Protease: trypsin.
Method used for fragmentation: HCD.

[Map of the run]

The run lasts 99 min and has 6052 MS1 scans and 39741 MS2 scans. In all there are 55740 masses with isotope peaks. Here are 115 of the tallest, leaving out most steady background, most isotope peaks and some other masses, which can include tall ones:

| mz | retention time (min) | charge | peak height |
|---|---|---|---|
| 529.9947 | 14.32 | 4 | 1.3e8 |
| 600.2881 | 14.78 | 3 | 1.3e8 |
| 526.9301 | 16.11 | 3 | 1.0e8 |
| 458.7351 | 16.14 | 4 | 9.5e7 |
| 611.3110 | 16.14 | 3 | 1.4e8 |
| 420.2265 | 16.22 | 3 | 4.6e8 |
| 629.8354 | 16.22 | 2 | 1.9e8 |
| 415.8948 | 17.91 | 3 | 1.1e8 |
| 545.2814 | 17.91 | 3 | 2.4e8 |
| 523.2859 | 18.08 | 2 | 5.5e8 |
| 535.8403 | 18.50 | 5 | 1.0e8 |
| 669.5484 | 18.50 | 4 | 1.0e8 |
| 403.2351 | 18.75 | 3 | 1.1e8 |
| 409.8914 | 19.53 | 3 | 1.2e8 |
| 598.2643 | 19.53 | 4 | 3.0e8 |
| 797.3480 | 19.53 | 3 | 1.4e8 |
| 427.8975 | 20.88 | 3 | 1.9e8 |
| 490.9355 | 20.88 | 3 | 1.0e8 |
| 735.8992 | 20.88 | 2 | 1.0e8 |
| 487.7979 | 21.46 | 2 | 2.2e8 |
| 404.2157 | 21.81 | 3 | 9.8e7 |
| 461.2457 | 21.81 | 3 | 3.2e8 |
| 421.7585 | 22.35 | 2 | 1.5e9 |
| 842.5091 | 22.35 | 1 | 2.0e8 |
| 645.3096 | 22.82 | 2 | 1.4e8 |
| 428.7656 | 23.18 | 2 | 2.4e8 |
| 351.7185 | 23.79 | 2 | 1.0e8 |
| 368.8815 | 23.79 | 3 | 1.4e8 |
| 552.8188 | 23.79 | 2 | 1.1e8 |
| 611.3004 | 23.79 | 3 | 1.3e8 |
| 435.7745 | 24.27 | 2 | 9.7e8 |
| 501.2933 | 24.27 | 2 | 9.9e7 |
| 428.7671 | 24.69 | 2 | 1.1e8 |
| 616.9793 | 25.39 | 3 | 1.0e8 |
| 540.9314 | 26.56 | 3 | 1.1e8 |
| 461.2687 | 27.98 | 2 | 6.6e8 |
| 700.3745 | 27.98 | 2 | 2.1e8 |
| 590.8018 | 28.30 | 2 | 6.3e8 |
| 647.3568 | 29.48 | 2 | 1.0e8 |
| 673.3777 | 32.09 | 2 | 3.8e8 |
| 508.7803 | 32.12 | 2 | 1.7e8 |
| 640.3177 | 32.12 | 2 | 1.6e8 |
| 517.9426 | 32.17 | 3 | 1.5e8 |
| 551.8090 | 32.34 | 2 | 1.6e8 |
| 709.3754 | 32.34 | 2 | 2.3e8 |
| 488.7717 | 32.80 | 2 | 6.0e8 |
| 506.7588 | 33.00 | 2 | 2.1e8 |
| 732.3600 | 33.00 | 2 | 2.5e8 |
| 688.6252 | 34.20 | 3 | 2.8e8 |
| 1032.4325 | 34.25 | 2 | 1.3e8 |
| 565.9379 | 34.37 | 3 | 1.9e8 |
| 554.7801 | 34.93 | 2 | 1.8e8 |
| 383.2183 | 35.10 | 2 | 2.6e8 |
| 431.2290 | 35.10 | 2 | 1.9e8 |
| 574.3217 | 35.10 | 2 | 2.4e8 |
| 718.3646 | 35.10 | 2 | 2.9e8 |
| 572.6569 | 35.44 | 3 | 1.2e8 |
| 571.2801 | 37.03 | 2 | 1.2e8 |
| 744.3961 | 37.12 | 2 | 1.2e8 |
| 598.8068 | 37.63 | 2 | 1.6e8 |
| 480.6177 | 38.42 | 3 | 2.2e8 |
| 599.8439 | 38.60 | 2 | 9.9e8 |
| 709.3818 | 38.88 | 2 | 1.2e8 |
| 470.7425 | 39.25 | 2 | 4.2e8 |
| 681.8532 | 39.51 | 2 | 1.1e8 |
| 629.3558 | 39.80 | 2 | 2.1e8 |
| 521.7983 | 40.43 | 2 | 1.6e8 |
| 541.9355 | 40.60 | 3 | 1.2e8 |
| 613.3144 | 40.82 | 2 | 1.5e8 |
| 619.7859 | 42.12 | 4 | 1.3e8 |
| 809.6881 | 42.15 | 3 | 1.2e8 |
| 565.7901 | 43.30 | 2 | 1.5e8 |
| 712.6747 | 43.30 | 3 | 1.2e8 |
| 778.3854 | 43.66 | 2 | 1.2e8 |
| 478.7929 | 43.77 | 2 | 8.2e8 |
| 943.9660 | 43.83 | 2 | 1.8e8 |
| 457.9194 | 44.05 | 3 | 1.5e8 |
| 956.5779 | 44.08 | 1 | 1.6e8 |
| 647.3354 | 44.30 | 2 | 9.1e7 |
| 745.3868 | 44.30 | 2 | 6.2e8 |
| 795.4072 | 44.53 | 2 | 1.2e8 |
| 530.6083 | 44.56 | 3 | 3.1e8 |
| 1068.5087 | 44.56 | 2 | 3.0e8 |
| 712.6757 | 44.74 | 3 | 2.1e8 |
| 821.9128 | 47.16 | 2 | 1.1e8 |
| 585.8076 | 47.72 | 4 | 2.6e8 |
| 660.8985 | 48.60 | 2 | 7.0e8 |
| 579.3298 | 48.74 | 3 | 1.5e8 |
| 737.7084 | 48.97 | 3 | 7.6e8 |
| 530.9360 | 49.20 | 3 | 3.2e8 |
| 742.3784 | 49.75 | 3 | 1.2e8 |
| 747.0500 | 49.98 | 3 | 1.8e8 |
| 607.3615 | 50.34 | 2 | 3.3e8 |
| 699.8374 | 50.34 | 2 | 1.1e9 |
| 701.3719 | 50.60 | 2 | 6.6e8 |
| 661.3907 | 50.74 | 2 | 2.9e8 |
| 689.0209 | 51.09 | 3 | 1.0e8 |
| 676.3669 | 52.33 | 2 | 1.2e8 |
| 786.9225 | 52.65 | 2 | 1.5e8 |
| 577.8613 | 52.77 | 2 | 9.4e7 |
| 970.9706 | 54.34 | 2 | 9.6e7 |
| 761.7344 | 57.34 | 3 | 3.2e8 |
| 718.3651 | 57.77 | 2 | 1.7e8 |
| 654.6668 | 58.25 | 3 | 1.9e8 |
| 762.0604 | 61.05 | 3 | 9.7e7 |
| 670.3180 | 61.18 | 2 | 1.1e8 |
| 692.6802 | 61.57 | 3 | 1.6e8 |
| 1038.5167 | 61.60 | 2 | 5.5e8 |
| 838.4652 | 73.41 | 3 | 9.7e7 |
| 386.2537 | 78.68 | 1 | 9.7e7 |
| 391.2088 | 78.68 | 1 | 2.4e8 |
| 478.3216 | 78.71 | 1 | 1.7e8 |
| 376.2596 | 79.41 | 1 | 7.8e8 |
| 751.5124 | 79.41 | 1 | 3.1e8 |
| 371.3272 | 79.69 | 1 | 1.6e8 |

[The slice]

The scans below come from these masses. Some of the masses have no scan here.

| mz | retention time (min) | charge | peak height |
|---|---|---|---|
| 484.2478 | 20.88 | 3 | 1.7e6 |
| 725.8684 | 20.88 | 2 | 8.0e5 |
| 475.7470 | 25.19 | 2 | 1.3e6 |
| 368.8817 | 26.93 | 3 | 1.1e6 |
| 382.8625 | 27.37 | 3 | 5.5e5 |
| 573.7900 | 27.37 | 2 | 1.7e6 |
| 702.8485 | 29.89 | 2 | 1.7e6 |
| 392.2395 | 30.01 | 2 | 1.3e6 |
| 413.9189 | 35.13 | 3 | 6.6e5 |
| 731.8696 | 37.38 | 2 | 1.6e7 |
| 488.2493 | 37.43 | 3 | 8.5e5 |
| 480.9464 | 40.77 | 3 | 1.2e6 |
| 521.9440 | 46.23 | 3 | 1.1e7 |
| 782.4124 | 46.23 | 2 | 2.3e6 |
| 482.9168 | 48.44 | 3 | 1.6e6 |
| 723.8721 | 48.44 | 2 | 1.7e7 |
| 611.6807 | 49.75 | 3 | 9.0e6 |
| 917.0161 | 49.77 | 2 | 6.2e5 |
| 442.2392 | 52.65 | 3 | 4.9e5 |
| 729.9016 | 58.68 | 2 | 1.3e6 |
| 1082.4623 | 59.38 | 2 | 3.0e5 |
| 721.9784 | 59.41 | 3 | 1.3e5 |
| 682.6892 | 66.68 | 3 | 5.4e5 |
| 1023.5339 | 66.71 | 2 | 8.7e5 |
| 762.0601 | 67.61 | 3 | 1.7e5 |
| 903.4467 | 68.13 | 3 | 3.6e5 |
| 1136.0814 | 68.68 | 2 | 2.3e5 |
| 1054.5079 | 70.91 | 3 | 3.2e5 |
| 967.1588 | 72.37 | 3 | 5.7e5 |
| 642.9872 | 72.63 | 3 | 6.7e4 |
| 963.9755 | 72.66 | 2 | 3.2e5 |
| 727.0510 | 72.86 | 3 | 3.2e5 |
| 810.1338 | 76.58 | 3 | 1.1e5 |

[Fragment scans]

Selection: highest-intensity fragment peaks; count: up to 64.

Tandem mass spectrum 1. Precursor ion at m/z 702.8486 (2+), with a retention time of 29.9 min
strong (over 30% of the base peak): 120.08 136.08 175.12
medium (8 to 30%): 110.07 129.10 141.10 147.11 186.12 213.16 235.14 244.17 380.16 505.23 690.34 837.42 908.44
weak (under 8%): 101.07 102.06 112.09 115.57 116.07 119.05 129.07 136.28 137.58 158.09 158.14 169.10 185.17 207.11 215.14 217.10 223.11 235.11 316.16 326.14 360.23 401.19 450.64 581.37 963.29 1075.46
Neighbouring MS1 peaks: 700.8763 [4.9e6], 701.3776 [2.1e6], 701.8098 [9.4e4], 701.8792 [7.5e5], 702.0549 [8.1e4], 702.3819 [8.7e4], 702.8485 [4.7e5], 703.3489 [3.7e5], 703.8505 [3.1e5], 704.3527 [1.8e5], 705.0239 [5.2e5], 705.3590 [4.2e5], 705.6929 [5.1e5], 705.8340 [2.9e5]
Peak identities: 175.12: y1 | 505.23: y4 | 690.34: y5 | 837.42: y6 | 908.44: y7 | 235.11: b2 | 158.09: y1-NH3 | 217.10: b2-H2O | 380.16: b3-H2O | 207.11: a2 | 112.09: Imm-R-NH3 | 120.08: Imm-F | 136.08: Imm-Y
Proposed sequence: FSYVAFK[Carbamidomethyl]TNDR - 75%

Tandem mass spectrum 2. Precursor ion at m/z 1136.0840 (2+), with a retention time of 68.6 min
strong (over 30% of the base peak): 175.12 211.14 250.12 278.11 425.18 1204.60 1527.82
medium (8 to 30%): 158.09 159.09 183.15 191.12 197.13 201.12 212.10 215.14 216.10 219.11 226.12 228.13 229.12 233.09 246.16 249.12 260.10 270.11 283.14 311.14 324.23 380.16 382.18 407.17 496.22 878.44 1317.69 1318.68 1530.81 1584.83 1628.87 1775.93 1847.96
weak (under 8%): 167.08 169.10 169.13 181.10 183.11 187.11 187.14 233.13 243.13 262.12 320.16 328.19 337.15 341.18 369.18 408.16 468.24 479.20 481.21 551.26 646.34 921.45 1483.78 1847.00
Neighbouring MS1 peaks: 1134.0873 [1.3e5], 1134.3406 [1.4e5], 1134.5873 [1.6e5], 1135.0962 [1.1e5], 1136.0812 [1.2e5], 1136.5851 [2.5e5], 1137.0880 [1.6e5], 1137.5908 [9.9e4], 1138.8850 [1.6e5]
Peak identities: 175.12: y1 | 246.16: y2 | 646.34: y6 | 921.45: y8 | 1204.60: y11 | 1317.69: y12 | 1527.82: y14 | 1628.87: y15 | 1775.93: y16 | 278.11: b2 | 425.18: b3 | 496.22: b4 | 158.09: y1-NH3 | 260.10: b2-H2O | 407.17: b3-H2O | 408.16: b3-NH3 | 479.20: b4-NH3 | 250.12: a2 | 169.10: SV-H2O internal | 183.11: VT-H2O internal | 183.15: PL-CO internal | 187.11: SV internal | 187.14: TI-CO internal | 191.12: FA-CO internal | 197.13: TI-H2O internal | 201.12: VT internal | 211.14: PL internal | 215.14: TI internal | 219.11: FA internal | 243.13: IE internal | 249.12: FT internal | 283.14: YF-CO internal | 311.14: YF internal | 320.16: AFT internal | 324.23: PLL internal | 382.18: YFA internal | 1318.68: y12 M+1
Proposed sequence: NYFAFTPLLPSVTC[Propionamide]GTIEAR - 40%

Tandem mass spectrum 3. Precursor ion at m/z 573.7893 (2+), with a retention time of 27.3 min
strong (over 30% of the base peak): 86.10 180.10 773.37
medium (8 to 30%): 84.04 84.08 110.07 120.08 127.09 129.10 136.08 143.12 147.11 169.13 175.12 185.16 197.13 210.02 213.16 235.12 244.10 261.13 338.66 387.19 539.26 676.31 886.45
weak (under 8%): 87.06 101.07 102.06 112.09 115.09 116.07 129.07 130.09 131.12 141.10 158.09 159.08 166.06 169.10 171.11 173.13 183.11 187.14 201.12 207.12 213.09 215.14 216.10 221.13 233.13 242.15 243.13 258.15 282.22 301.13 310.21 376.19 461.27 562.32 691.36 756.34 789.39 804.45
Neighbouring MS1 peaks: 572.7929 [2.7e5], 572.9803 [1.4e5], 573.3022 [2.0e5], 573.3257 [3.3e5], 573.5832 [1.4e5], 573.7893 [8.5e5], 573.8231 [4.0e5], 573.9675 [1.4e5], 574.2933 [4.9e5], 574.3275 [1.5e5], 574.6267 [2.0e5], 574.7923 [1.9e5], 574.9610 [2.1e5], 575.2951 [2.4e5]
Peak identities: 175.12: y1 | 376.19: y3 | 539.26: y4 | 676.31: y5 | 338.66: y5++ | 773.37: y6 | 387.19: y6++ | 886.45: y7 | 261.13: b2 | 158.09: y1-NH3 | 756.34: y6-NH3 | 197.13: b2-CH4SO | 310.21: b3-CH4SO | 233.13: a2 | 207.12: PH-CO internal | 235.12: PH internal | 301.13: HY internal | 86.10: Imm-L/I | 87.06: Imm-N | 110.07: Imm-H | 112.09: Imm-R-NH3 | 136.08: Imm-Y
Proposed sequence: LM[Oxidation]LPHYNSR - 99%

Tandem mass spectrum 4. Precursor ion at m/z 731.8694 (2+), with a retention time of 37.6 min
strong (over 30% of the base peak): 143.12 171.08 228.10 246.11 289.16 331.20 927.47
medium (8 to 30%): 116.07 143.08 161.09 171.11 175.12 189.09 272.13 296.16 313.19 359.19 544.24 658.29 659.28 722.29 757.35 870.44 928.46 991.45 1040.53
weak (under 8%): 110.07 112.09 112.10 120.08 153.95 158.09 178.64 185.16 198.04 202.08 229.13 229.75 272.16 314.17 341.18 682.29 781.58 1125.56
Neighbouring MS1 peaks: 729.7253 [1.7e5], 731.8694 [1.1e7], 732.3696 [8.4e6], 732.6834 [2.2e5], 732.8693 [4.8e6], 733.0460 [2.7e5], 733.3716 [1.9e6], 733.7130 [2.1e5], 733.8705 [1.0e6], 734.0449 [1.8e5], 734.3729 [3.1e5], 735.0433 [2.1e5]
Peak identities: 175.12: y1 | 289.16: y2 | 722.29: y6 | 991.45: y9 | 189.09: b2 | 246.11: b3 | 359.19: b4 | 158.09: y1-NH3 | 272.13: y2-NH3 | 544.24: y5-CH4SO | 658.29: y6-CH4SO | 757.35: y7-CH4SO | 870.44: y8-CH4SO | 927.47: y9-CH4SO | 171.08: b2-H2O | 228.10: b3-H2O | 341.18: b4-H2O | 161.09: a2 | 331.20: a4 | 143.12: GI-CO internal | 171.11: GI internal | 272.16: TGI internal | 112.09: Imm-R-NH3
Proposed sequence: STGIIGIVNGM[Oxidation]DNR - 99%

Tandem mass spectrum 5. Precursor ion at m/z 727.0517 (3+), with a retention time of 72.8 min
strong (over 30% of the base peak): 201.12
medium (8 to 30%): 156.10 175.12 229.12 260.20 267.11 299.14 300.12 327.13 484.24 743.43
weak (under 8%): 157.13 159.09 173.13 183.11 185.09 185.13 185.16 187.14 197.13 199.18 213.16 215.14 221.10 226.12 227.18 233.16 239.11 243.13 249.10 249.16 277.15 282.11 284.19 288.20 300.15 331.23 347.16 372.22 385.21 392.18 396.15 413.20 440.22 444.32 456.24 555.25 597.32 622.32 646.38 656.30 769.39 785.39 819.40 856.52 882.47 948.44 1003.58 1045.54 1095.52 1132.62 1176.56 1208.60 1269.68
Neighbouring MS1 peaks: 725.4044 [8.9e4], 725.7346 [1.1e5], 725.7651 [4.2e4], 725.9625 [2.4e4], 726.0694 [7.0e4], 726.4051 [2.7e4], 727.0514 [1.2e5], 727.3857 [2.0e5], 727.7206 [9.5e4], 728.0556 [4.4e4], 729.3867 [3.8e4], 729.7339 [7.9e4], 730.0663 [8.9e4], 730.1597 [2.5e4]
Peak identities: 260.20: y2 | 331.23: y3 | 444.32: y4 | 646.38: y6 | 743.43: y7 | 372.22: y7++ | 856.52: y8 | 1003.58: y9 | 1132.62: y10 | 1269.68: y11 | 229.12: b2 | 392.18: b3 | 555.25: b4 | 1176.56: b9 | 201.12: a2 | 157.13: LA-CO internal | 185.09: PS internal | 185.13: LA internal | 199.18: LL-CO internal | 215.14: LE-CO internal | 227.18: LL internal | 239.11: EH-CO internal | 243.13: LE internal | 249.10: EH-H2O internal | 249.16: IY-CO internal | 267.11: EH internal | 277.15: IY internal | 282.11: PSD-H2O internal | 299.14: YY-CO internal | 300.12: PSD internal | 327.13: YY internal | 396.15: EHE internal | 413.20: LPSD internal | 440.22: IYY internal | 484.24: PSDLA internal | 597.32: PSDLAL internal
Proposed sequence: DIYYLLEHEFLPSDLALK - 99%

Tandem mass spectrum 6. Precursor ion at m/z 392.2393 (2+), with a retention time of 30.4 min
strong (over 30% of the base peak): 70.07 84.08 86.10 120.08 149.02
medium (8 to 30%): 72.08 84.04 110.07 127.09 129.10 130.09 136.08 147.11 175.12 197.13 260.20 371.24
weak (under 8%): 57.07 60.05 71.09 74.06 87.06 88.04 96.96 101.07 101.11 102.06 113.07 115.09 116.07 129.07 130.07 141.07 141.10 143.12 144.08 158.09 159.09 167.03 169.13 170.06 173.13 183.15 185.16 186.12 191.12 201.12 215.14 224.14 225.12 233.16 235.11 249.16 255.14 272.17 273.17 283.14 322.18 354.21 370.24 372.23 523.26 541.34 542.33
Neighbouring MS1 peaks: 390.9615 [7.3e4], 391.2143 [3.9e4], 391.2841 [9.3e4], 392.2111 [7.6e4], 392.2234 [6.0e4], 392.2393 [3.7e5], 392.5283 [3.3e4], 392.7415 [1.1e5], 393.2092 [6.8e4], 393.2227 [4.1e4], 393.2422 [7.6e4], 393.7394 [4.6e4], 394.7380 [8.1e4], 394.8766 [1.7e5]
Peak identities: no ion series assigned
Proposed sequence: not identified

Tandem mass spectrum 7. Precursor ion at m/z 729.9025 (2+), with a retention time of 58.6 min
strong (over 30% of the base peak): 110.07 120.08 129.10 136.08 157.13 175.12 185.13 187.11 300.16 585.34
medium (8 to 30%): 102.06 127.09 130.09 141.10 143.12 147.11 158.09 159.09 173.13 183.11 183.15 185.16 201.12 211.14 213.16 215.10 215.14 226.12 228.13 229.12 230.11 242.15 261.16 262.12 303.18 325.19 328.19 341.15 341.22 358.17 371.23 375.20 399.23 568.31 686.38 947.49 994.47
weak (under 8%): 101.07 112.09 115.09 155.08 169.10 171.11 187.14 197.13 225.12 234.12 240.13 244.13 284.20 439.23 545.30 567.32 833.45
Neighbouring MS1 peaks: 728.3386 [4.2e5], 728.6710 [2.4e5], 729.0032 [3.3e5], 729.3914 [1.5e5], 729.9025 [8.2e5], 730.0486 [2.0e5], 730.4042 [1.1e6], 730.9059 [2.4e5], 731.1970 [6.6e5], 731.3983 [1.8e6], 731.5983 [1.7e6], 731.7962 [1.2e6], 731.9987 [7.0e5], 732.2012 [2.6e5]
Peak identities: 147.11: y1 | 261.16: y2 | 375.20: y3 | 585.34: y5 | 686.38: y6 | 833.45: y7 | 947.49: y8 | 185.13: b2 | 300.16: b3 | 399.23: b4 | 129.10: y1-H2O | 130.09: y1-NH3 | 244.13: y2-NH3 | 358.17: y3-NH3 | 568.31: y5-NH3 | 157.13: a2 | 371.23: a4 | 183.15: PL-CO internal | 185.16: VL-CO internal | 187.11: DV-CO internal | 201.12: LD-CO internal | 211.14: PL internal | 213.16: VL internal | 215.10: DV internal | 228.13: LN internal | 229.12: LD internal | 234.12: NF-CO internal | 262.12: NF internal | 325.19: PLN internal | 328.19: LDV internal | 439.23: PLNN internal | 120.08: Imm-F
Proposed sequence: ALDVLNFTPLNNK - 99%

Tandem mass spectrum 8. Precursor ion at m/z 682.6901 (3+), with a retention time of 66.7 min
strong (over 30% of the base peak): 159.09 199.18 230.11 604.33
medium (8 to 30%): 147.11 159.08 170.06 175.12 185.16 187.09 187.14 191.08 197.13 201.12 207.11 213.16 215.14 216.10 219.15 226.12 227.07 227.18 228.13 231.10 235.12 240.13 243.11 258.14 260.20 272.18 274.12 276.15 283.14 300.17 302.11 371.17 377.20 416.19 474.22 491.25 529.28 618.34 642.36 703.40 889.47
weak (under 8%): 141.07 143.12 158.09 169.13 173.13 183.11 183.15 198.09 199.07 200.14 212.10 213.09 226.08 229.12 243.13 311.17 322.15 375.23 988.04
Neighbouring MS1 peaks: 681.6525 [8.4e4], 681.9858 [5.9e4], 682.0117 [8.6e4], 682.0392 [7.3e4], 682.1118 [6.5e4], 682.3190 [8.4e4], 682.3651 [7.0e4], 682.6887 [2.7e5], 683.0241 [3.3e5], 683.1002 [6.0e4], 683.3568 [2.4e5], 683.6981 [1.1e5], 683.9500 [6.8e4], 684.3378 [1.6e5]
Peak identities: 147.11: y1 | 276.15: y2 | 377.20: y3 | 491.25: y4 | 604.33: y5 | 703.40: y6 | 889.47: y7 | 227.18: b2 | 642.36: b5 | 258.14: y2-H2O | 474.22: y4-NH3 | 199.18: a2 | 141.07: GT-H2O internal | 159.08: GT internal | 185.16: VL-CO internal | 187.14: IT-CO internal | 197.13: IT-H2O internal | 198.09: NT-H2O internal | 200.14: LN-CO internal | 212.10: TQ-H2O internal | 213.09: TE-H2O internal | 213.16: VL internal | 215.14: IT internal | 216.10: NT internal | 228.13: LN internal | 230.11: TQ internal | 231.10: TE internal | 272.18: WI-CO internal | 274.12: DW-CO internal | 300.17: WI internal | 302.11: DW internal | 416.19: TQW internal | 529.28: ITQW internal | 159.09: Imm-W
Proposed sequence: IITQWIGTEDWVLNTEK - 99%

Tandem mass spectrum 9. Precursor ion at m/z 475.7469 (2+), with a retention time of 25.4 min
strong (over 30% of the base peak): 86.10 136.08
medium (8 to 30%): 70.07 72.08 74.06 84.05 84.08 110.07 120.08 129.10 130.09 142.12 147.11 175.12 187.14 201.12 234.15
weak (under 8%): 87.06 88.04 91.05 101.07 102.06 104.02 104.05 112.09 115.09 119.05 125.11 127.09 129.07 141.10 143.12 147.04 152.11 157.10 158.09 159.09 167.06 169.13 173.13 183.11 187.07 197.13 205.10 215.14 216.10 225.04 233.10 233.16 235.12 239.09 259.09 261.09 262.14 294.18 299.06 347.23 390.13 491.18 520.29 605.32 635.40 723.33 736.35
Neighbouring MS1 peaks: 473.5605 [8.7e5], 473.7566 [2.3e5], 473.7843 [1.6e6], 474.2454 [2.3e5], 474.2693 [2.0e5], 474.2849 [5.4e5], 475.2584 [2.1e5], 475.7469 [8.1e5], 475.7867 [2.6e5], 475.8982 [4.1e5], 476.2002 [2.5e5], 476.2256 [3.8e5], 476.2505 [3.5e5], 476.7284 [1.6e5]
Peak identities: 147.11: y1 | 234.15: y2 | 347.23: y3 | 605.32: y5 | 736.35: y6 | 215.14: b2 | 129.10: y1-H2O | 130.09: y1-NH3 | 197.13: b2-H2O | 187.14: a2 | 390.13: MEE internal | 491.18: TMEE internal | 74.06: Imm-T | 84.05: Imm-E-H2O | 84.08: Imm-K-NH3 | 86.10: Imm-L/I | 102.06: Imm-E | 104.05: Imm-M
Proposed sequence: LTMEEISK - 70%

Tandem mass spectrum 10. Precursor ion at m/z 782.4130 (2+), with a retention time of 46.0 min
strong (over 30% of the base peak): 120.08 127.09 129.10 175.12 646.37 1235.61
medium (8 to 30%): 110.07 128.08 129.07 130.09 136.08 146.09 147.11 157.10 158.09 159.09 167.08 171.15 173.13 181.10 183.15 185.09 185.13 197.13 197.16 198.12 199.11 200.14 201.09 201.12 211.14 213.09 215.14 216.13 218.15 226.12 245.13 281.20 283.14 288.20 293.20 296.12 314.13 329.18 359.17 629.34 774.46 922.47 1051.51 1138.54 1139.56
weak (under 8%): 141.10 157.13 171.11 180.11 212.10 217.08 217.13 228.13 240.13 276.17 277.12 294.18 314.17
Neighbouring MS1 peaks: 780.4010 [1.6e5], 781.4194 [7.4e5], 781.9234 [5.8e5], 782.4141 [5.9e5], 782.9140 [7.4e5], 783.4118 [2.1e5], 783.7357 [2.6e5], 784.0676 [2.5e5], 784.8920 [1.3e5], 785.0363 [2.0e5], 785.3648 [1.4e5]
Peak identities: 175.12: y1 | 288.20: y2 | 646.37: y5 | 922.47: y7 | 1051.51: y8 | 1138.54: y9 | 1235.61: y10 | 216.13: b2 | 158.09: y1-NH3 | 629.34: y5-NH3 | 198.12: b2-H2O | 199.11: b2-NH3 | 296.12: PSE-H2O internal | 314.13: PSE internal | 359.17: PFN internal | 120.08: Imm-F
Proposed sequence: KSLPSEFEPFNLR - 99%

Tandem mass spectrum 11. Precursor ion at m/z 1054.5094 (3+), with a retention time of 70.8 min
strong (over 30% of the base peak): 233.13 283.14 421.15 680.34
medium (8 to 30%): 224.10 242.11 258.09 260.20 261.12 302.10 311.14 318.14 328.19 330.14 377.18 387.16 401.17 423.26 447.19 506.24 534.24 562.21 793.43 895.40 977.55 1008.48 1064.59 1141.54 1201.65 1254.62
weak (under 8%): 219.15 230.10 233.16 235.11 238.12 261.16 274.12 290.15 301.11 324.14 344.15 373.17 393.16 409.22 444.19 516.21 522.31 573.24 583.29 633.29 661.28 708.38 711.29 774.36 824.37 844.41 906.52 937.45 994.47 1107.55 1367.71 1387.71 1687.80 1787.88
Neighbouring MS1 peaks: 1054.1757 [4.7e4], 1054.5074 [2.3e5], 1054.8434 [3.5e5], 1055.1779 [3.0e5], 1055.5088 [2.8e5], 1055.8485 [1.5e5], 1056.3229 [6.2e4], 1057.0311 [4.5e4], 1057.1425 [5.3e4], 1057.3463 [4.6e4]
Peak identities: 260.20: y2 | 423.26: y3 | 583.29: y4 | 680.34: y5 | 793.43: y6 | 906.52: y7 | 977.55: y8 | 1064.59: y9 | 1201.65: y10 | 1387.71: y11 | 1687.80: y14 | 844.41: y14++ | 311.14: b2 | 534.24: b5-H2O | 283.14: a2 | 224.10: SGP-H2O internal | 230.10: PC[Carbamidomethyl]-CO internal | 233.13: PY-CO internal | 233.16: IF-CO internal | 235.11: FS internal | 242.11: SGP internal | 258.09: PC[Carbamidomethyl] internal | 261.12: PY internal | 261.16: IF internal | 301.11: AND internal | 302.10: GED internal | 318.14: GPY internal | 324.14: WH internal | 328.19: DVI internal | 401.17: GEDV internal | 409.22: HSAL internal | 421.15: PC[Carbamidomethyl]Y internal | 447.19: PYGE internal | 562.21: PYGED internal | 661.28: PYGEDV internal
Proposed sequence: YFSGPYGEDVIFVANDWHSALIPC[Carbamidomethyl]YLK - 90%

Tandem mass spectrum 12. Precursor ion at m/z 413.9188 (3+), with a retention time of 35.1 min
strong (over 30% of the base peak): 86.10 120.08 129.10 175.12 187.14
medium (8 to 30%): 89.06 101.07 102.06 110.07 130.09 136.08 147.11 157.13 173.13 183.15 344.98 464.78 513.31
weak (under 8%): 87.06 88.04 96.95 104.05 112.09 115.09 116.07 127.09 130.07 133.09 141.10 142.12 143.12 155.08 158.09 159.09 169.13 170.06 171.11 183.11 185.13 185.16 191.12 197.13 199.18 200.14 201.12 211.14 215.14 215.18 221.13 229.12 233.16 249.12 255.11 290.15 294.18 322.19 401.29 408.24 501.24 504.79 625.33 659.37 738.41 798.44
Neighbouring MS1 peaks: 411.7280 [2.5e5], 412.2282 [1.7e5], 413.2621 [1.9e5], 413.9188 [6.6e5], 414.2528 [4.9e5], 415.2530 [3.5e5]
Peak identities: 175.12: y1 | 401.29: y3 | 659.37: y5 | 408.24: y6++ | 464.78: y7++ | 513.31: y8++ | 215.14: b2 | 158.09: y1-NH3 | 798.44: y6-NH3 | 504.79: y8-NH3++ | 197.13: b2-H2O | 294.18: b3-H2O | 187.14: a2 | 183.15: LP-CO internal | 211.14: LP internal | 625.33: PIREE internal | 738.41: PIREEL internal | 86.10: Imm-L/I | 102.06: Imm-E | 112.09: Imm-R-NH3
Proposed sequence: TLPIREELLR - 99%

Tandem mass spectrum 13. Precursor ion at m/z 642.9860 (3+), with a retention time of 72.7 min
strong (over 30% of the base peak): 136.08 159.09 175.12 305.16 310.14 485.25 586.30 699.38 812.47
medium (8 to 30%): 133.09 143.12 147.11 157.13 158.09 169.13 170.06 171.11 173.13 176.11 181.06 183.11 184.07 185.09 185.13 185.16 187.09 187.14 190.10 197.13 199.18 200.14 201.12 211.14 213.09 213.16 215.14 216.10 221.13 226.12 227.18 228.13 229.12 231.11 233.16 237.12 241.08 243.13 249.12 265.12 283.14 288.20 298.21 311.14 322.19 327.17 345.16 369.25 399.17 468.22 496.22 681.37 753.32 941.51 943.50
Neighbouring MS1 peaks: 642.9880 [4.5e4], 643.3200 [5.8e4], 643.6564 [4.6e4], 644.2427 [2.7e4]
Peak identities: 175.12: y1 | 322.19: y2 | 485.25: y3 | 243.13: y3++ | 586.30: y4 | 699.38: y5 | 812.47: y6 | 941.51: y7 | 249.12: b2 | 158.09: y1-NH3 | 305.16: y2-NH3 | 468.22: y3-NH3 | 681.37: y5-H2O | 231.11: b2-H2O | 345.16: b3-H2O | 221.13: a2 | 185.09: PD-CO internal | 187.14: LT-CO internal | 197.13: LT-H2O internal | 199.18: IL-CO internal | 213.09: PD internal | 215.14: LT internal | 216.10: TN internal | 227.18: IL internal | 237.12: TY-CO internal | 265.12: TY internal | 283.14: YF-CO internal | 310.14: PPD internal | 311.14: YF internal | 399.17: PDW internal | 496.22: PPDW internal | 753.32: PPDWQE internal | 136.08: Imm-Y | 159.09: Imm-W
Proposed sequence: FTNPPDWQEILTYFR - 99%

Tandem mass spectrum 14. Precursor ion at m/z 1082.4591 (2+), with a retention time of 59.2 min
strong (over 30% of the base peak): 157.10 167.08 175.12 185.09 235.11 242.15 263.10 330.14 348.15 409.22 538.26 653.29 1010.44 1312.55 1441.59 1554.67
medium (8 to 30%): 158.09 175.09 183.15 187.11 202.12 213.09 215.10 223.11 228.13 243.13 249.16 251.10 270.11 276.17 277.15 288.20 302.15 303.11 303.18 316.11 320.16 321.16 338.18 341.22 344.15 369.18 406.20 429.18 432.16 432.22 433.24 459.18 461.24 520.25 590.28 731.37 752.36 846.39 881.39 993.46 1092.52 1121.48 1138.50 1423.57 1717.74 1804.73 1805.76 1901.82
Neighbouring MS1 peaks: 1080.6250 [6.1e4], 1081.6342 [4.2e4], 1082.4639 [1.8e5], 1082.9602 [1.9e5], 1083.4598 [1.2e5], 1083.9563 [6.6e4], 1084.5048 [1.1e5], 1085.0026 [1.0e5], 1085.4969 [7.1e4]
Peak identities: 175.12: y1 | 338.18: y2 | 409.22: y3 | 538.26: y4 | 653.29: y5 | 752.36: y6 | 881.39: y7 | 1010.44: y8 | 1138.50: y9 | 1312.55: y10 | 1441.59: y11 | 1554.67: y12 | 1717.74: y13 | 1901.82: y15 | 263.10: b2 | 158.09: y1-NH3 | 321.16: y2-NH3 | 520.25: y4-H2O | 1121.48: y9-NH3 | 1423.57: y11-H2O | 429.18: b4-H2O | 235.11: a2 | 157.10: PS-CO internal | 167.08: PS-H2O internal | 185.09: PS internal | 187.11: VD-CO internal | 215.10: VD internal | 223.11: SY-CO internal | 243.13: LE internal | 249.16: YL-CO internal | 251.10: SY internal | 277.15: YL internal | 303.11: C[Propionamide]Q internal | 316.11: DEA internal | 330.14: PSY-H2O internal | 344.15: EVD internal | 348.15: PSY internal | 406.20: YLE internal | 461.24: PSYL internal | 590.28: PSYLE internal
Proposed sequence: DFPSYLEC[Propionamide]QEEVDEAYR - 90%

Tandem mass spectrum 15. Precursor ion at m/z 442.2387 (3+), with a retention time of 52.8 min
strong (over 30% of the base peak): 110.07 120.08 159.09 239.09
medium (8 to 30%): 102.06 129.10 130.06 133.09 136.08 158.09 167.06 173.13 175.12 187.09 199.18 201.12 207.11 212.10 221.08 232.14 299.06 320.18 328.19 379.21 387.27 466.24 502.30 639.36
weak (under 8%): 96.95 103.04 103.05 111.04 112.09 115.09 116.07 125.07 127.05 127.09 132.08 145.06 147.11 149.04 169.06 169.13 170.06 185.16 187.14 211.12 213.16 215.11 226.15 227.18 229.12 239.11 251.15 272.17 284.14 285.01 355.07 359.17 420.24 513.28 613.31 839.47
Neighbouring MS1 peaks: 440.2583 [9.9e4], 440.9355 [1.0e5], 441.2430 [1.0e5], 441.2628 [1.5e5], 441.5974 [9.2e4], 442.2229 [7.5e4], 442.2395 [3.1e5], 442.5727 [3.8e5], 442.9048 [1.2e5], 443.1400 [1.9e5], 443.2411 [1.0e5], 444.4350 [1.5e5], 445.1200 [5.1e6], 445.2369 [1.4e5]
Peak identities: 175.12: y1 | 387.27: y3 | 502.30: y4 | 639.36: y5 | 320.18: y5++ | 839.47: y7 | 420.24: y7++ | 158.09: y1-NH3 | 169.06: b2-H2O | 102.06: a1 | 328.19: DVL internal | 110.07: Imm-H | 112.09: Imm-R-NH3 | 159.09: Imm-W
Proposed sequence: EGWISLHDVLR - 99%

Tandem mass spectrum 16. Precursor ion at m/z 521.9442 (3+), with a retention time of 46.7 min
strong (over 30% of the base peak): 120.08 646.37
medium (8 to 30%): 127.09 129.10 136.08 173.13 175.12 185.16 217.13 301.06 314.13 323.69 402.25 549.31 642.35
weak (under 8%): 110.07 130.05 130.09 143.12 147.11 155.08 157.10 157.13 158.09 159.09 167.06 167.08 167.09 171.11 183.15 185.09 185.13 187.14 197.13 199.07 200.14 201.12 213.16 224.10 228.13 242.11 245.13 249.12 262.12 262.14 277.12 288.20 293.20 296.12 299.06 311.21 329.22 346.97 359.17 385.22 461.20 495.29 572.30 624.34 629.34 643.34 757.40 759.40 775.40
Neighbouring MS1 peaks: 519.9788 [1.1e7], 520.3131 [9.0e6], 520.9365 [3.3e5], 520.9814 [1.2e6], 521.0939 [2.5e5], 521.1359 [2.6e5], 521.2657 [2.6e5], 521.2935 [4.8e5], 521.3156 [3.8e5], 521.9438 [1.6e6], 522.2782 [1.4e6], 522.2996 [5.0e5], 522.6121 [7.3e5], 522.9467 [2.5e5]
The same neutral mass as scan 10, at another charge. Shared peaks include that scan's y1, y2 and y5.
Peak identities: 175.12: y1 | 288.20: y2 | 402.25: y3 | 549.31: y4 | 646.37: y5 | 323.69: y5++ | 329.22: b3 | 642.35: b6 | 158.09: y1-NH3 | 385.22: y3-NH3 | 629.34: y5-NH3 | 757.40: y6-H2O | 311.21: b3-H2O | 495.29: b5-H2O | 624.34: b6-H2O | 157.10: PS-CO internal | 167.08: PS-H2O internal | 173.13: SL-CO internal | 185.09: PS internal | 200.14: NL-CO internal | 201.12: SL internal | 217.13: PF-CO internal | 228.13: NL internal | 245.13: PF internal | 249.12: EF-CO internal | 262.12: FN internal | 277.12: EF internal | 296.12: PSE-H2O internal | 314.13: PSE internal | 359.17: PFN internal | 461.20: PSEF internal | 120.08: Imm-F
Proposed sequence: KSLPSEFEPFNLR - 99%

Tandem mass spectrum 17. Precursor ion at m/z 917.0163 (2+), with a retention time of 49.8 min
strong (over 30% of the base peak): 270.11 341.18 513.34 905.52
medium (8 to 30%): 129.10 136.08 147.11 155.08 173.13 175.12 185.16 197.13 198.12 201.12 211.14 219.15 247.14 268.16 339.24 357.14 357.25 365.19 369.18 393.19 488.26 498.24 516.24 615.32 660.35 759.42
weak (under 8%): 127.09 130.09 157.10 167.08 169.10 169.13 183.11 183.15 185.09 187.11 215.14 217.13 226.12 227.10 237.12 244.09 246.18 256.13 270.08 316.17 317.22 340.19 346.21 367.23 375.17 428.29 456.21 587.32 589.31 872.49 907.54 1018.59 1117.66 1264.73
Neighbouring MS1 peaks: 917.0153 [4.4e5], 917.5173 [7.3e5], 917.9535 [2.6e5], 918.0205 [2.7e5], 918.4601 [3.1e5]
Peak identities: 147.11: y1 | 246.18: y2 | 317.22: y3 | 513.34: y5 | 905.52: y9 | 1018.59: y10 | 1117.66: y11 | 1264.73: y12 | 201.12: b2 | 129.10: y1-H2O | 130.09: y1-NH3 | 759.42: y15-H2O++ | 183.11: b2-H2O | 173.13: a2 | 256.13: PAS internal | 268.16: PVA internal | 270.11: PGD internal | 346.21: VFV internal | 357.14: SPGD internal | 367.23: PVAV internal | 369.18: PGDV internal | 393.19: PASH internal | 516.24: PGDVF internal | 589.31: PASHPV internal | 615.32: PGDVFV internal
Proposed sequence: LSPGDVFVIPASHPVAVK - 99%

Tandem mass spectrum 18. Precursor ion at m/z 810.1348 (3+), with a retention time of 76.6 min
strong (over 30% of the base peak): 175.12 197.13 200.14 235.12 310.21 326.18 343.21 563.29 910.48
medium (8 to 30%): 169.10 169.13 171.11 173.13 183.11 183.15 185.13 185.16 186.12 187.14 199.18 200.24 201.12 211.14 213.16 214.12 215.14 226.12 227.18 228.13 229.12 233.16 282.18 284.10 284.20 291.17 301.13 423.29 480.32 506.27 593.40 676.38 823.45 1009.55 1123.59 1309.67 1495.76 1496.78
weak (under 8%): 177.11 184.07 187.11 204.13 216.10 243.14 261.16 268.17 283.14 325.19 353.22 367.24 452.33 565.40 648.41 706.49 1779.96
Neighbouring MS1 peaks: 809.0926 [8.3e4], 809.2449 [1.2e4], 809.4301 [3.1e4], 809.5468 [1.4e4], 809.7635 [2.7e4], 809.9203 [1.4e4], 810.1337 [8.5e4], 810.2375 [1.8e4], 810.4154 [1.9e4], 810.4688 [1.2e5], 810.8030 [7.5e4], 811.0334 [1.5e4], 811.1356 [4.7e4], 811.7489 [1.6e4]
Peak identities: 175.12: y1 | 343.21: y3 | 506.27: y4 | 563.29: y5 | 676.38: y6 | 823.45: y7 | 910.48: y8 | 1009.55: y9 | 1123.59: y10 | 1309.67: y11 | 1495.76: y13 | 228.13: b2 | 325.19: b3 | 326.18: y3-NH3 | 200.14: a2 | 169.10: PA internal | 169.13: PV-CO internal | 171.11: LG internal | 173.13: LS-CO internal | 183.11: LS-H2O internal | 183.15: IP-CO internal | 185.16: VL-CO internal | 186.12: NV-CO internal | 187.11: SV internal | 197.13: PV internal | 199.18: LL-CO internal | 201.12: LS internal | 211.14: IP internal | 213.16: VL internal | 214.12: NV internal | 227.18: LL internal | 233.16: FL-CO internal | 261.16: FL internal | 284.20: LLG internal | 301.13: WN internal | 310.21: IPV internal | 423.29: IPVL internal | 480.32: PVLLG internal | 593.40: PVLLGL internal | 1496.78: y13 M+1
Proposed sequence: NIPVLLGLLSVWNVSFLGYPAR - 90%

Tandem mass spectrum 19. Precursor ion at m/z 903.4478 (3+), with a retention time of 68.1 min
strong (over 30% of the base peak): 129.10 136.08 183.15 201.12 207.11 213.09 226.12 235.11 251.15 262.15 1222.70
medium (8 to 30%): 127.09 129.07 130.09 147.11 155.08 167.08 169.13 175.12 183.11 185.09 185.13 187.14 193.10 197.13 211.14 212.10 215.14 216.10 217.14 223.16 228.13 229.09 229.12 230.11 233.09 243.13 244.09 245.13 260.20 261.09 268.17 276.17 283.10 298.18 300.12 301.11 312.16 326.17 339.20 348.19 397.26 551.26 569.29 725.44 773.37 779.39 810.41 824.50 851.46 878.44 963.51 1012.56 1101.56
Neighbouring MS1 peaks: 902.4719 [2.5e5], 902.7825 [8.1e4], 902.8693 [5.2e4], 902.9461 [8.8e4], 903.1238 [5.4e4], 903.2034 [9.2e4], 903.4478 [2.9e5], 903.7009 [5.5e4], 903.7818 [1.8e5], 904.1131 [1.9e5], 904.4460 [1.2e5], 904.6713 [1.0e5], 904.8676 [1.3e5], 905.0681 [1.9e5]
Peak identities: 147.11: y1 | 260.20: y2 | 397.26: y3 | 824.50: y7 | 1012.56: y9 | 1222.70: y11 | 235.11: b2 | 348.19: b3 | 129.10: y1-H2O | 130.09: y1-NH3 | 207.11: a2 | 268.17: PIG internal | 300.12: DSP internal | 326.17: PDL internal | 136.08: Imm-Y
Proposed sequence: YALMEMGYDSPDLPIGMVTNLHLK - 90%

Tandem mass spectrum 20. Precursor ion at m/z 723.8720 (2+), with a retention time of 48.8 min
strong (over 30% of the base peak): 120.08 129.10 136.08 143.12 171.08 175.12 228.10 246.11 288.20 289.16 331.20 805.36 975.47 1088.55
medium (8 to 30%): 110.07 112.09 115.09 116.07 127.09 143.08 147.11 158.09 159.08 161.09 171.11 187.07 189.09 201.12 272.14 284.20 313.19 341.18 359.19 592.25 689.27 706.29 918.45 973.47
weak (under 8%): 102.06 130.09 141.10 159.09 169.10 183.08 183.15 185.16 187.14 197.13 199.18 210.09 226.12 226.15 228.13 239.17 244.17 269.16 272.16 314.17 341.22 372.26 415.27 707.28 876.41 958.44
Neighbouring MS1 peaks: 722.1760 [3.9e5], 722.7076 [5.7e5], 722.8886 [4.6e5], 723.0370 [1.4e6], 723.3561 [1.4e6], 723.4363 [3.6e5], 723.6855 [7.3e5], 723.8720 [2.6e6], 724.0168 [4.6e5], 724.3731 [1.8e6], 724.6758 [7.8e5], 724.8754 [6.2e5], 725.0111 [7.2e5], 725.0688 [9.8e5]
Compared with scan 4, the neutral mass is about 15.99 Da lighter. Shared peaks include that scan's b2, b3, b4, y1 and y2. Shifted by that mass: scan 4's y6 to 706.29, y9 to 975.47.
Peak identities: 175.12: y1 | 289.16: y2 | 592.25: y5 | 706.29: y6 | 805.36: y7 | 918.45: y8 | 975.47: y9 | 1088.55: y10 | 189.09: b2 | 246.11: b3 | 359.19: b4 | 158.09: y1-NH3 | 272.14: y2-NH3 | 689.27: y6-NH3 | 958.44: y9-NH3 | 171.08: b2-H2O | 228.10: b3-H2O | 341.18: b4-H2O | 161.09: a2 | 331.20: a4 | 143.12: GI-CO internal | 159.08: TG internal | 171.11: GI internal | 272.16: TGI internal | 284.20: GII internal | 341.22: GIIG internal | 112.09: Imm-R-NH3
Proposed sequence: STGIIGIVNGMDNR - 99%

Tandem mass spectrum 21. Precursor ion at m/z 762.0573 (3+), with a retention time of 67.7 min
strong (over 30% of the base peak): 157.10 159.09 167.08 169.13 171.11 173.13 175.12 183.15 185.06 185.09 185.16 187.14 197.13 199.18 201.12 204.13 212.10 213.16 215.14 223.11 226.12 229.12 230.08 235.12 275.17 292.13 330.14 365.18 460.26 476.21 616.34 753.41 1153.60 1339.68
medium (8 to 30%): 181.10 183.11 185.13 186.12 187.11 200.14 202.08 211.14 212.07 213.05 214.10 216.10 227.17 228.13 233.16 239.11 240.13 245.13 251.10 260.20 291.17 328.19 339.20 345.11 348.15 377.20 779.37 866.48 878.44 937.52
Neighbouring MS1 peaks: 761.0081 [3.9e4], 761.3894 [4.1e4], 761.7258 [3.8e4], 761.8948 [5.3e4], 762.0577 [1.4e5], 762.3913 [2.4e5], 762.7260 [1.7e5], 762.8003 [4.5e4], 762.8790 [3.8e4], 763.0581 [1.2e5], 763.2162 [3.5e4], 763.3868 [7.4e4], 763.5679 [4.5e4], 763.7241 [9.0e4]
Peak identities: 204.13: y2 | 275.17: y3 | 460.26: y5 | 616.34: y7 | 753.41: y8 | 377.20: y8++ | 866.48: y9 | 937.52: y10 | 1153.60: y12 | 1339.68: y13 | 171.11: b2 | 186.12: y2-H2O | 187.11: y2-NH3 | 228.13: GVA internal | 330.14: PSY-H2O internal | 348.15: PSY internal | 476.21: PSYQ internal | 159.09: Imm-W
Proposed sequence: LGIPSYQWWSEALHGVANAGK - 99%

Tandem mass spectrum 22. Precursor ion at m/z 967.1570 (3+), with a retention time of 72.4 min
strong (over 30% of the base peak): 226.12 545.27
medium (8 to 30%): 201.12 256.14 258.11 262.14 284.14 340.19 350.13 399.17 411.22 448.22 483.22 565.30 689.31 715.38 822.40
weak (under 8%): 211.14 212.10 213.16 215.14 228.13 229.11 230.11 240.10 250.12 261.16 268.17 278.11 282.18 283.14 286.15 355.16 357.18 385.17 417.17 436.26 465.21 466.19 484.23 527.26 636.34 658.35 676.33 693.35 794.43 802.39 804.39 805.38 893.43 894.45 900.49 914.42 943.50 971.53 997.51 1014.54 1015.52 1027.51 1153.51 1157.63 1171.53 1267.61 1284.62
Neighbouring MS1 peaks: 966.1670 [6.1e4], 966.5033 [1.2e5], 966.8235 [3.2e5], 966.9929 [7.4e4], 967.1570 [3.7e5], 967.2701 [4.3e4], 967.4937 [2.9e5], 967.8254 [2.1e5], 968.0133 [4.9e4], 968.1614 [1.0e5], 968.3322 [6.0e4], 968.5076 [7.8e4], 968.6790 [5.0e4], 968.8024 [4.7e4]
Peak identities: 262.14: y2 | 448.22: y3 | 545.27: y4 | 658.35: y5 | 715.38: y6 | 900.49: y8 | 1015.52: y9 | 258.11: b2 | 355.16: b3 | 483.22: b4 | 693.35: b6 | 822.40: b7 | 893.43: b8 | 1171.53: b10 | 1284.62: b11 | 527.26: y4-H2O | 997.51: y9-H2O | 240.10: b2-H2O | 465.21: b4-H2O | 466.19: b4-NH3 | 676.33: b6-NH3 | 804.39: b7-H2O | 805.38: b7-NH3 | 1153.51: b10-H2O | 230.11: a2 | 201.12: LS internal | 211.14: PL internal | 213.16: LV internal | 226.12: PQ internal | 256.14: PW-CO internal | 268.17: GIP internal | 284.14: PW internal | 340.19: PLE internal | 350.13: AYD internal | 399.17: PWD internal | 411.22: PLEA internal | 436.26: PQPL internal | 565.30: PQPLE internal | 689.31: PLEAYD internal
Proposed sequence: QEPQPLEAYDLVSDLSVDGKGIPWDK - 90%

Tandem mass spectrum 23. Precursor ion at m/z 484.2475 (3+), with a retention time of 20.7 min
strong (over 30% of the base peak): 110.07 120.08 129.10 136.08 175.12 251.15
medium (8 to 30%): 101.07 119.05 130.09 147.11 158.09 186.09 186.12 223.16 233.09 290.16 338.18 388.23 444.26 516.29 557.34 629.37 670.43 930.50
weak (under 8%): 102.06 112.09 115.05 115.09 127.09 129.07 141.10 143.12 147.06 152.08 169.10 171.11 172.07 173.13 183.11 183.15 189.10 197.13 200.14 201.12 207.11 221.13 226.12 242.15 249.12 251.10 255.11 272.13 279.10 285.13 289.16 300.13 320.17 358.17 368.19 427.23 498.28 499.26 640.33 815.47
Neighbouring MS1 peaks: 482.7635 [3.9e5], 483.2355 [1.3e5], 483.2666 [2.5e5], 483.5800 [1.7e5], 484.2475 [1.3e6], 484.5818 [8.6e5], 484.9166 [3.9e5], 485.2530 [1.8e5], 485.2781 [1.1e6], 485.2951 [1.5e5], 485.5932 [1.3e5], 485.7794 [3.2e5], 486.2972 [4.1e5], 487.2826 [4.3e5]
Peak identities: 175.12: y1 | 289.16: y2 | 388.23: y3 | 516.29: y4 | 629.37: y5 | 815.47: y7 | 930.50: y8 | 279.10: b2 | 158.09: y1-NH3 | 272.13: y2-NH3 | 498.28: y4-H2O | 499.26: y4-NH3 | 251.10: a2 | 358.17: DGGK internal | 101.07: Imm-Q | 112.09: Imm-R-NH3 | 136.08: Imm-Y
Proposed sequence: YDGGKDSVLQVNR - 99%

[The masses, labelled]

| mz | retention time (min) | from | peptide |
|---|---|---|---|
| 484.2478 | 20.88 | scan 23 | YDGGKDSVLQVNR |
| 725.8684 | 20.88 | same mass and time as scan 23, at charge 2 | YDGGKDSVLQVNR |
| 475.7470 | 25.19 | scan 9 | LTMEEISK (uncertain) |
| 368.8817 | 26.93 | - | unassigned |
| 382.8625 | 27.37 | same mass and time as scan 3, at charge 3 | LM[Oxidation]LPHYNSR |
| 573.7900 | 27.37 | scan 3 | LM[Oxidation]LPHYNSR |
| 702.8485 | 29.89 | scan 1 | FSYVAFK[Carbamidomethyl]TNDR (uncertain) |
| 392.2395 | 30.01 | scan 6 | unassigned |
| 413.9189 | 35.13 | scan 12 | TLPIREELLR |
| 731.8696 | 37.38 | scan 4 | STGIIGIVNGM[Oxidation]DNR |
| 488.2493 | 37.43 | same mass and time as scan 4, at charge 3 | STGIIGIVNGM[Oxidation]DNR |
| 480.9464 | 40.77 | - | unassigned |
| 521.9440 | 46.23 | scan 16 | KSLPSEFEPFNLR |
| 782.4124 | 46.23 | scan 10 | KSLPSEFEPFNLR |
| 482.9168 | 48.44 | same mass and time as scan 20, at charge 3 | STGIIGIVNGMDNR |
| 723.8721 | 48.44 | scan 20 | STGIIGIVNGMDNR |
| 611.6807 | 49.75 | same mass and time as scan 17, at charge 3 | LSPGDVFVIPASHPVAVK |
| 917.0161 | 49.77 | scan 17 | LSPGDVFVIPASHPVAVK |
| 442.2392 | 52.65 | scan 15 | EGWISLHDVLR |
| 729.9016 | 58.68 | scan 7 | ALDVLNFTPLNNK |
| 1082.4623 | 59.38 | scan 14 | DFPSYLEC[Propionamide]QEEVDEAYR |
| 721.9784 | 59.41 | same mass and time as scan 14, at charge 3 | DFPSYLEC[Propionamide]QEEVDEAYR |
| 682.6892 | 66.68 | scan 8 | IITQWIGTEDWVLNTEK |
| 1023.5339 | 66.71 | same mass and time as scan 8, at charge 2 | IITQWIGTEDWVLNTEK |
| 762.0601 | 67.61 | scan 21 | LGIPSYQWWSEALHGVANAGK |
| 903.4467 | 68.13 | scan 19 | YALMEMGYDSPDLPIGMVTNLHLK |
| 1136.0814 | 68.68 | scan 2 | NYFAFTPLLPSVTC[Propionamide]GTIEAR (only a guess) |
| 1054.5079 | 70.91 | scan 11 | YFSGPYGEDVIFVANDWHSALIPC[Carbamidomethyl]YLK |
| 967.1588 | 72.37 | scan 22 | QEPQPLEAYDLVSDLSVDGKGIPWDK |
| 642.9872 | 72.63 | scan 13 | FTNPPDWQEILTYFR |
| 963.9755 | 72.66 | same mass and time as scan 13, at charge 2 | FTNPPDWQEILTYFR |
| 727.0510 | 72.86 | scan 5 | DIYYLLEHEFLPSDLALK |
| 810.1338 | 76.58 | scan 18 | NIPVLLGLLSVWNVSFLGYPAR |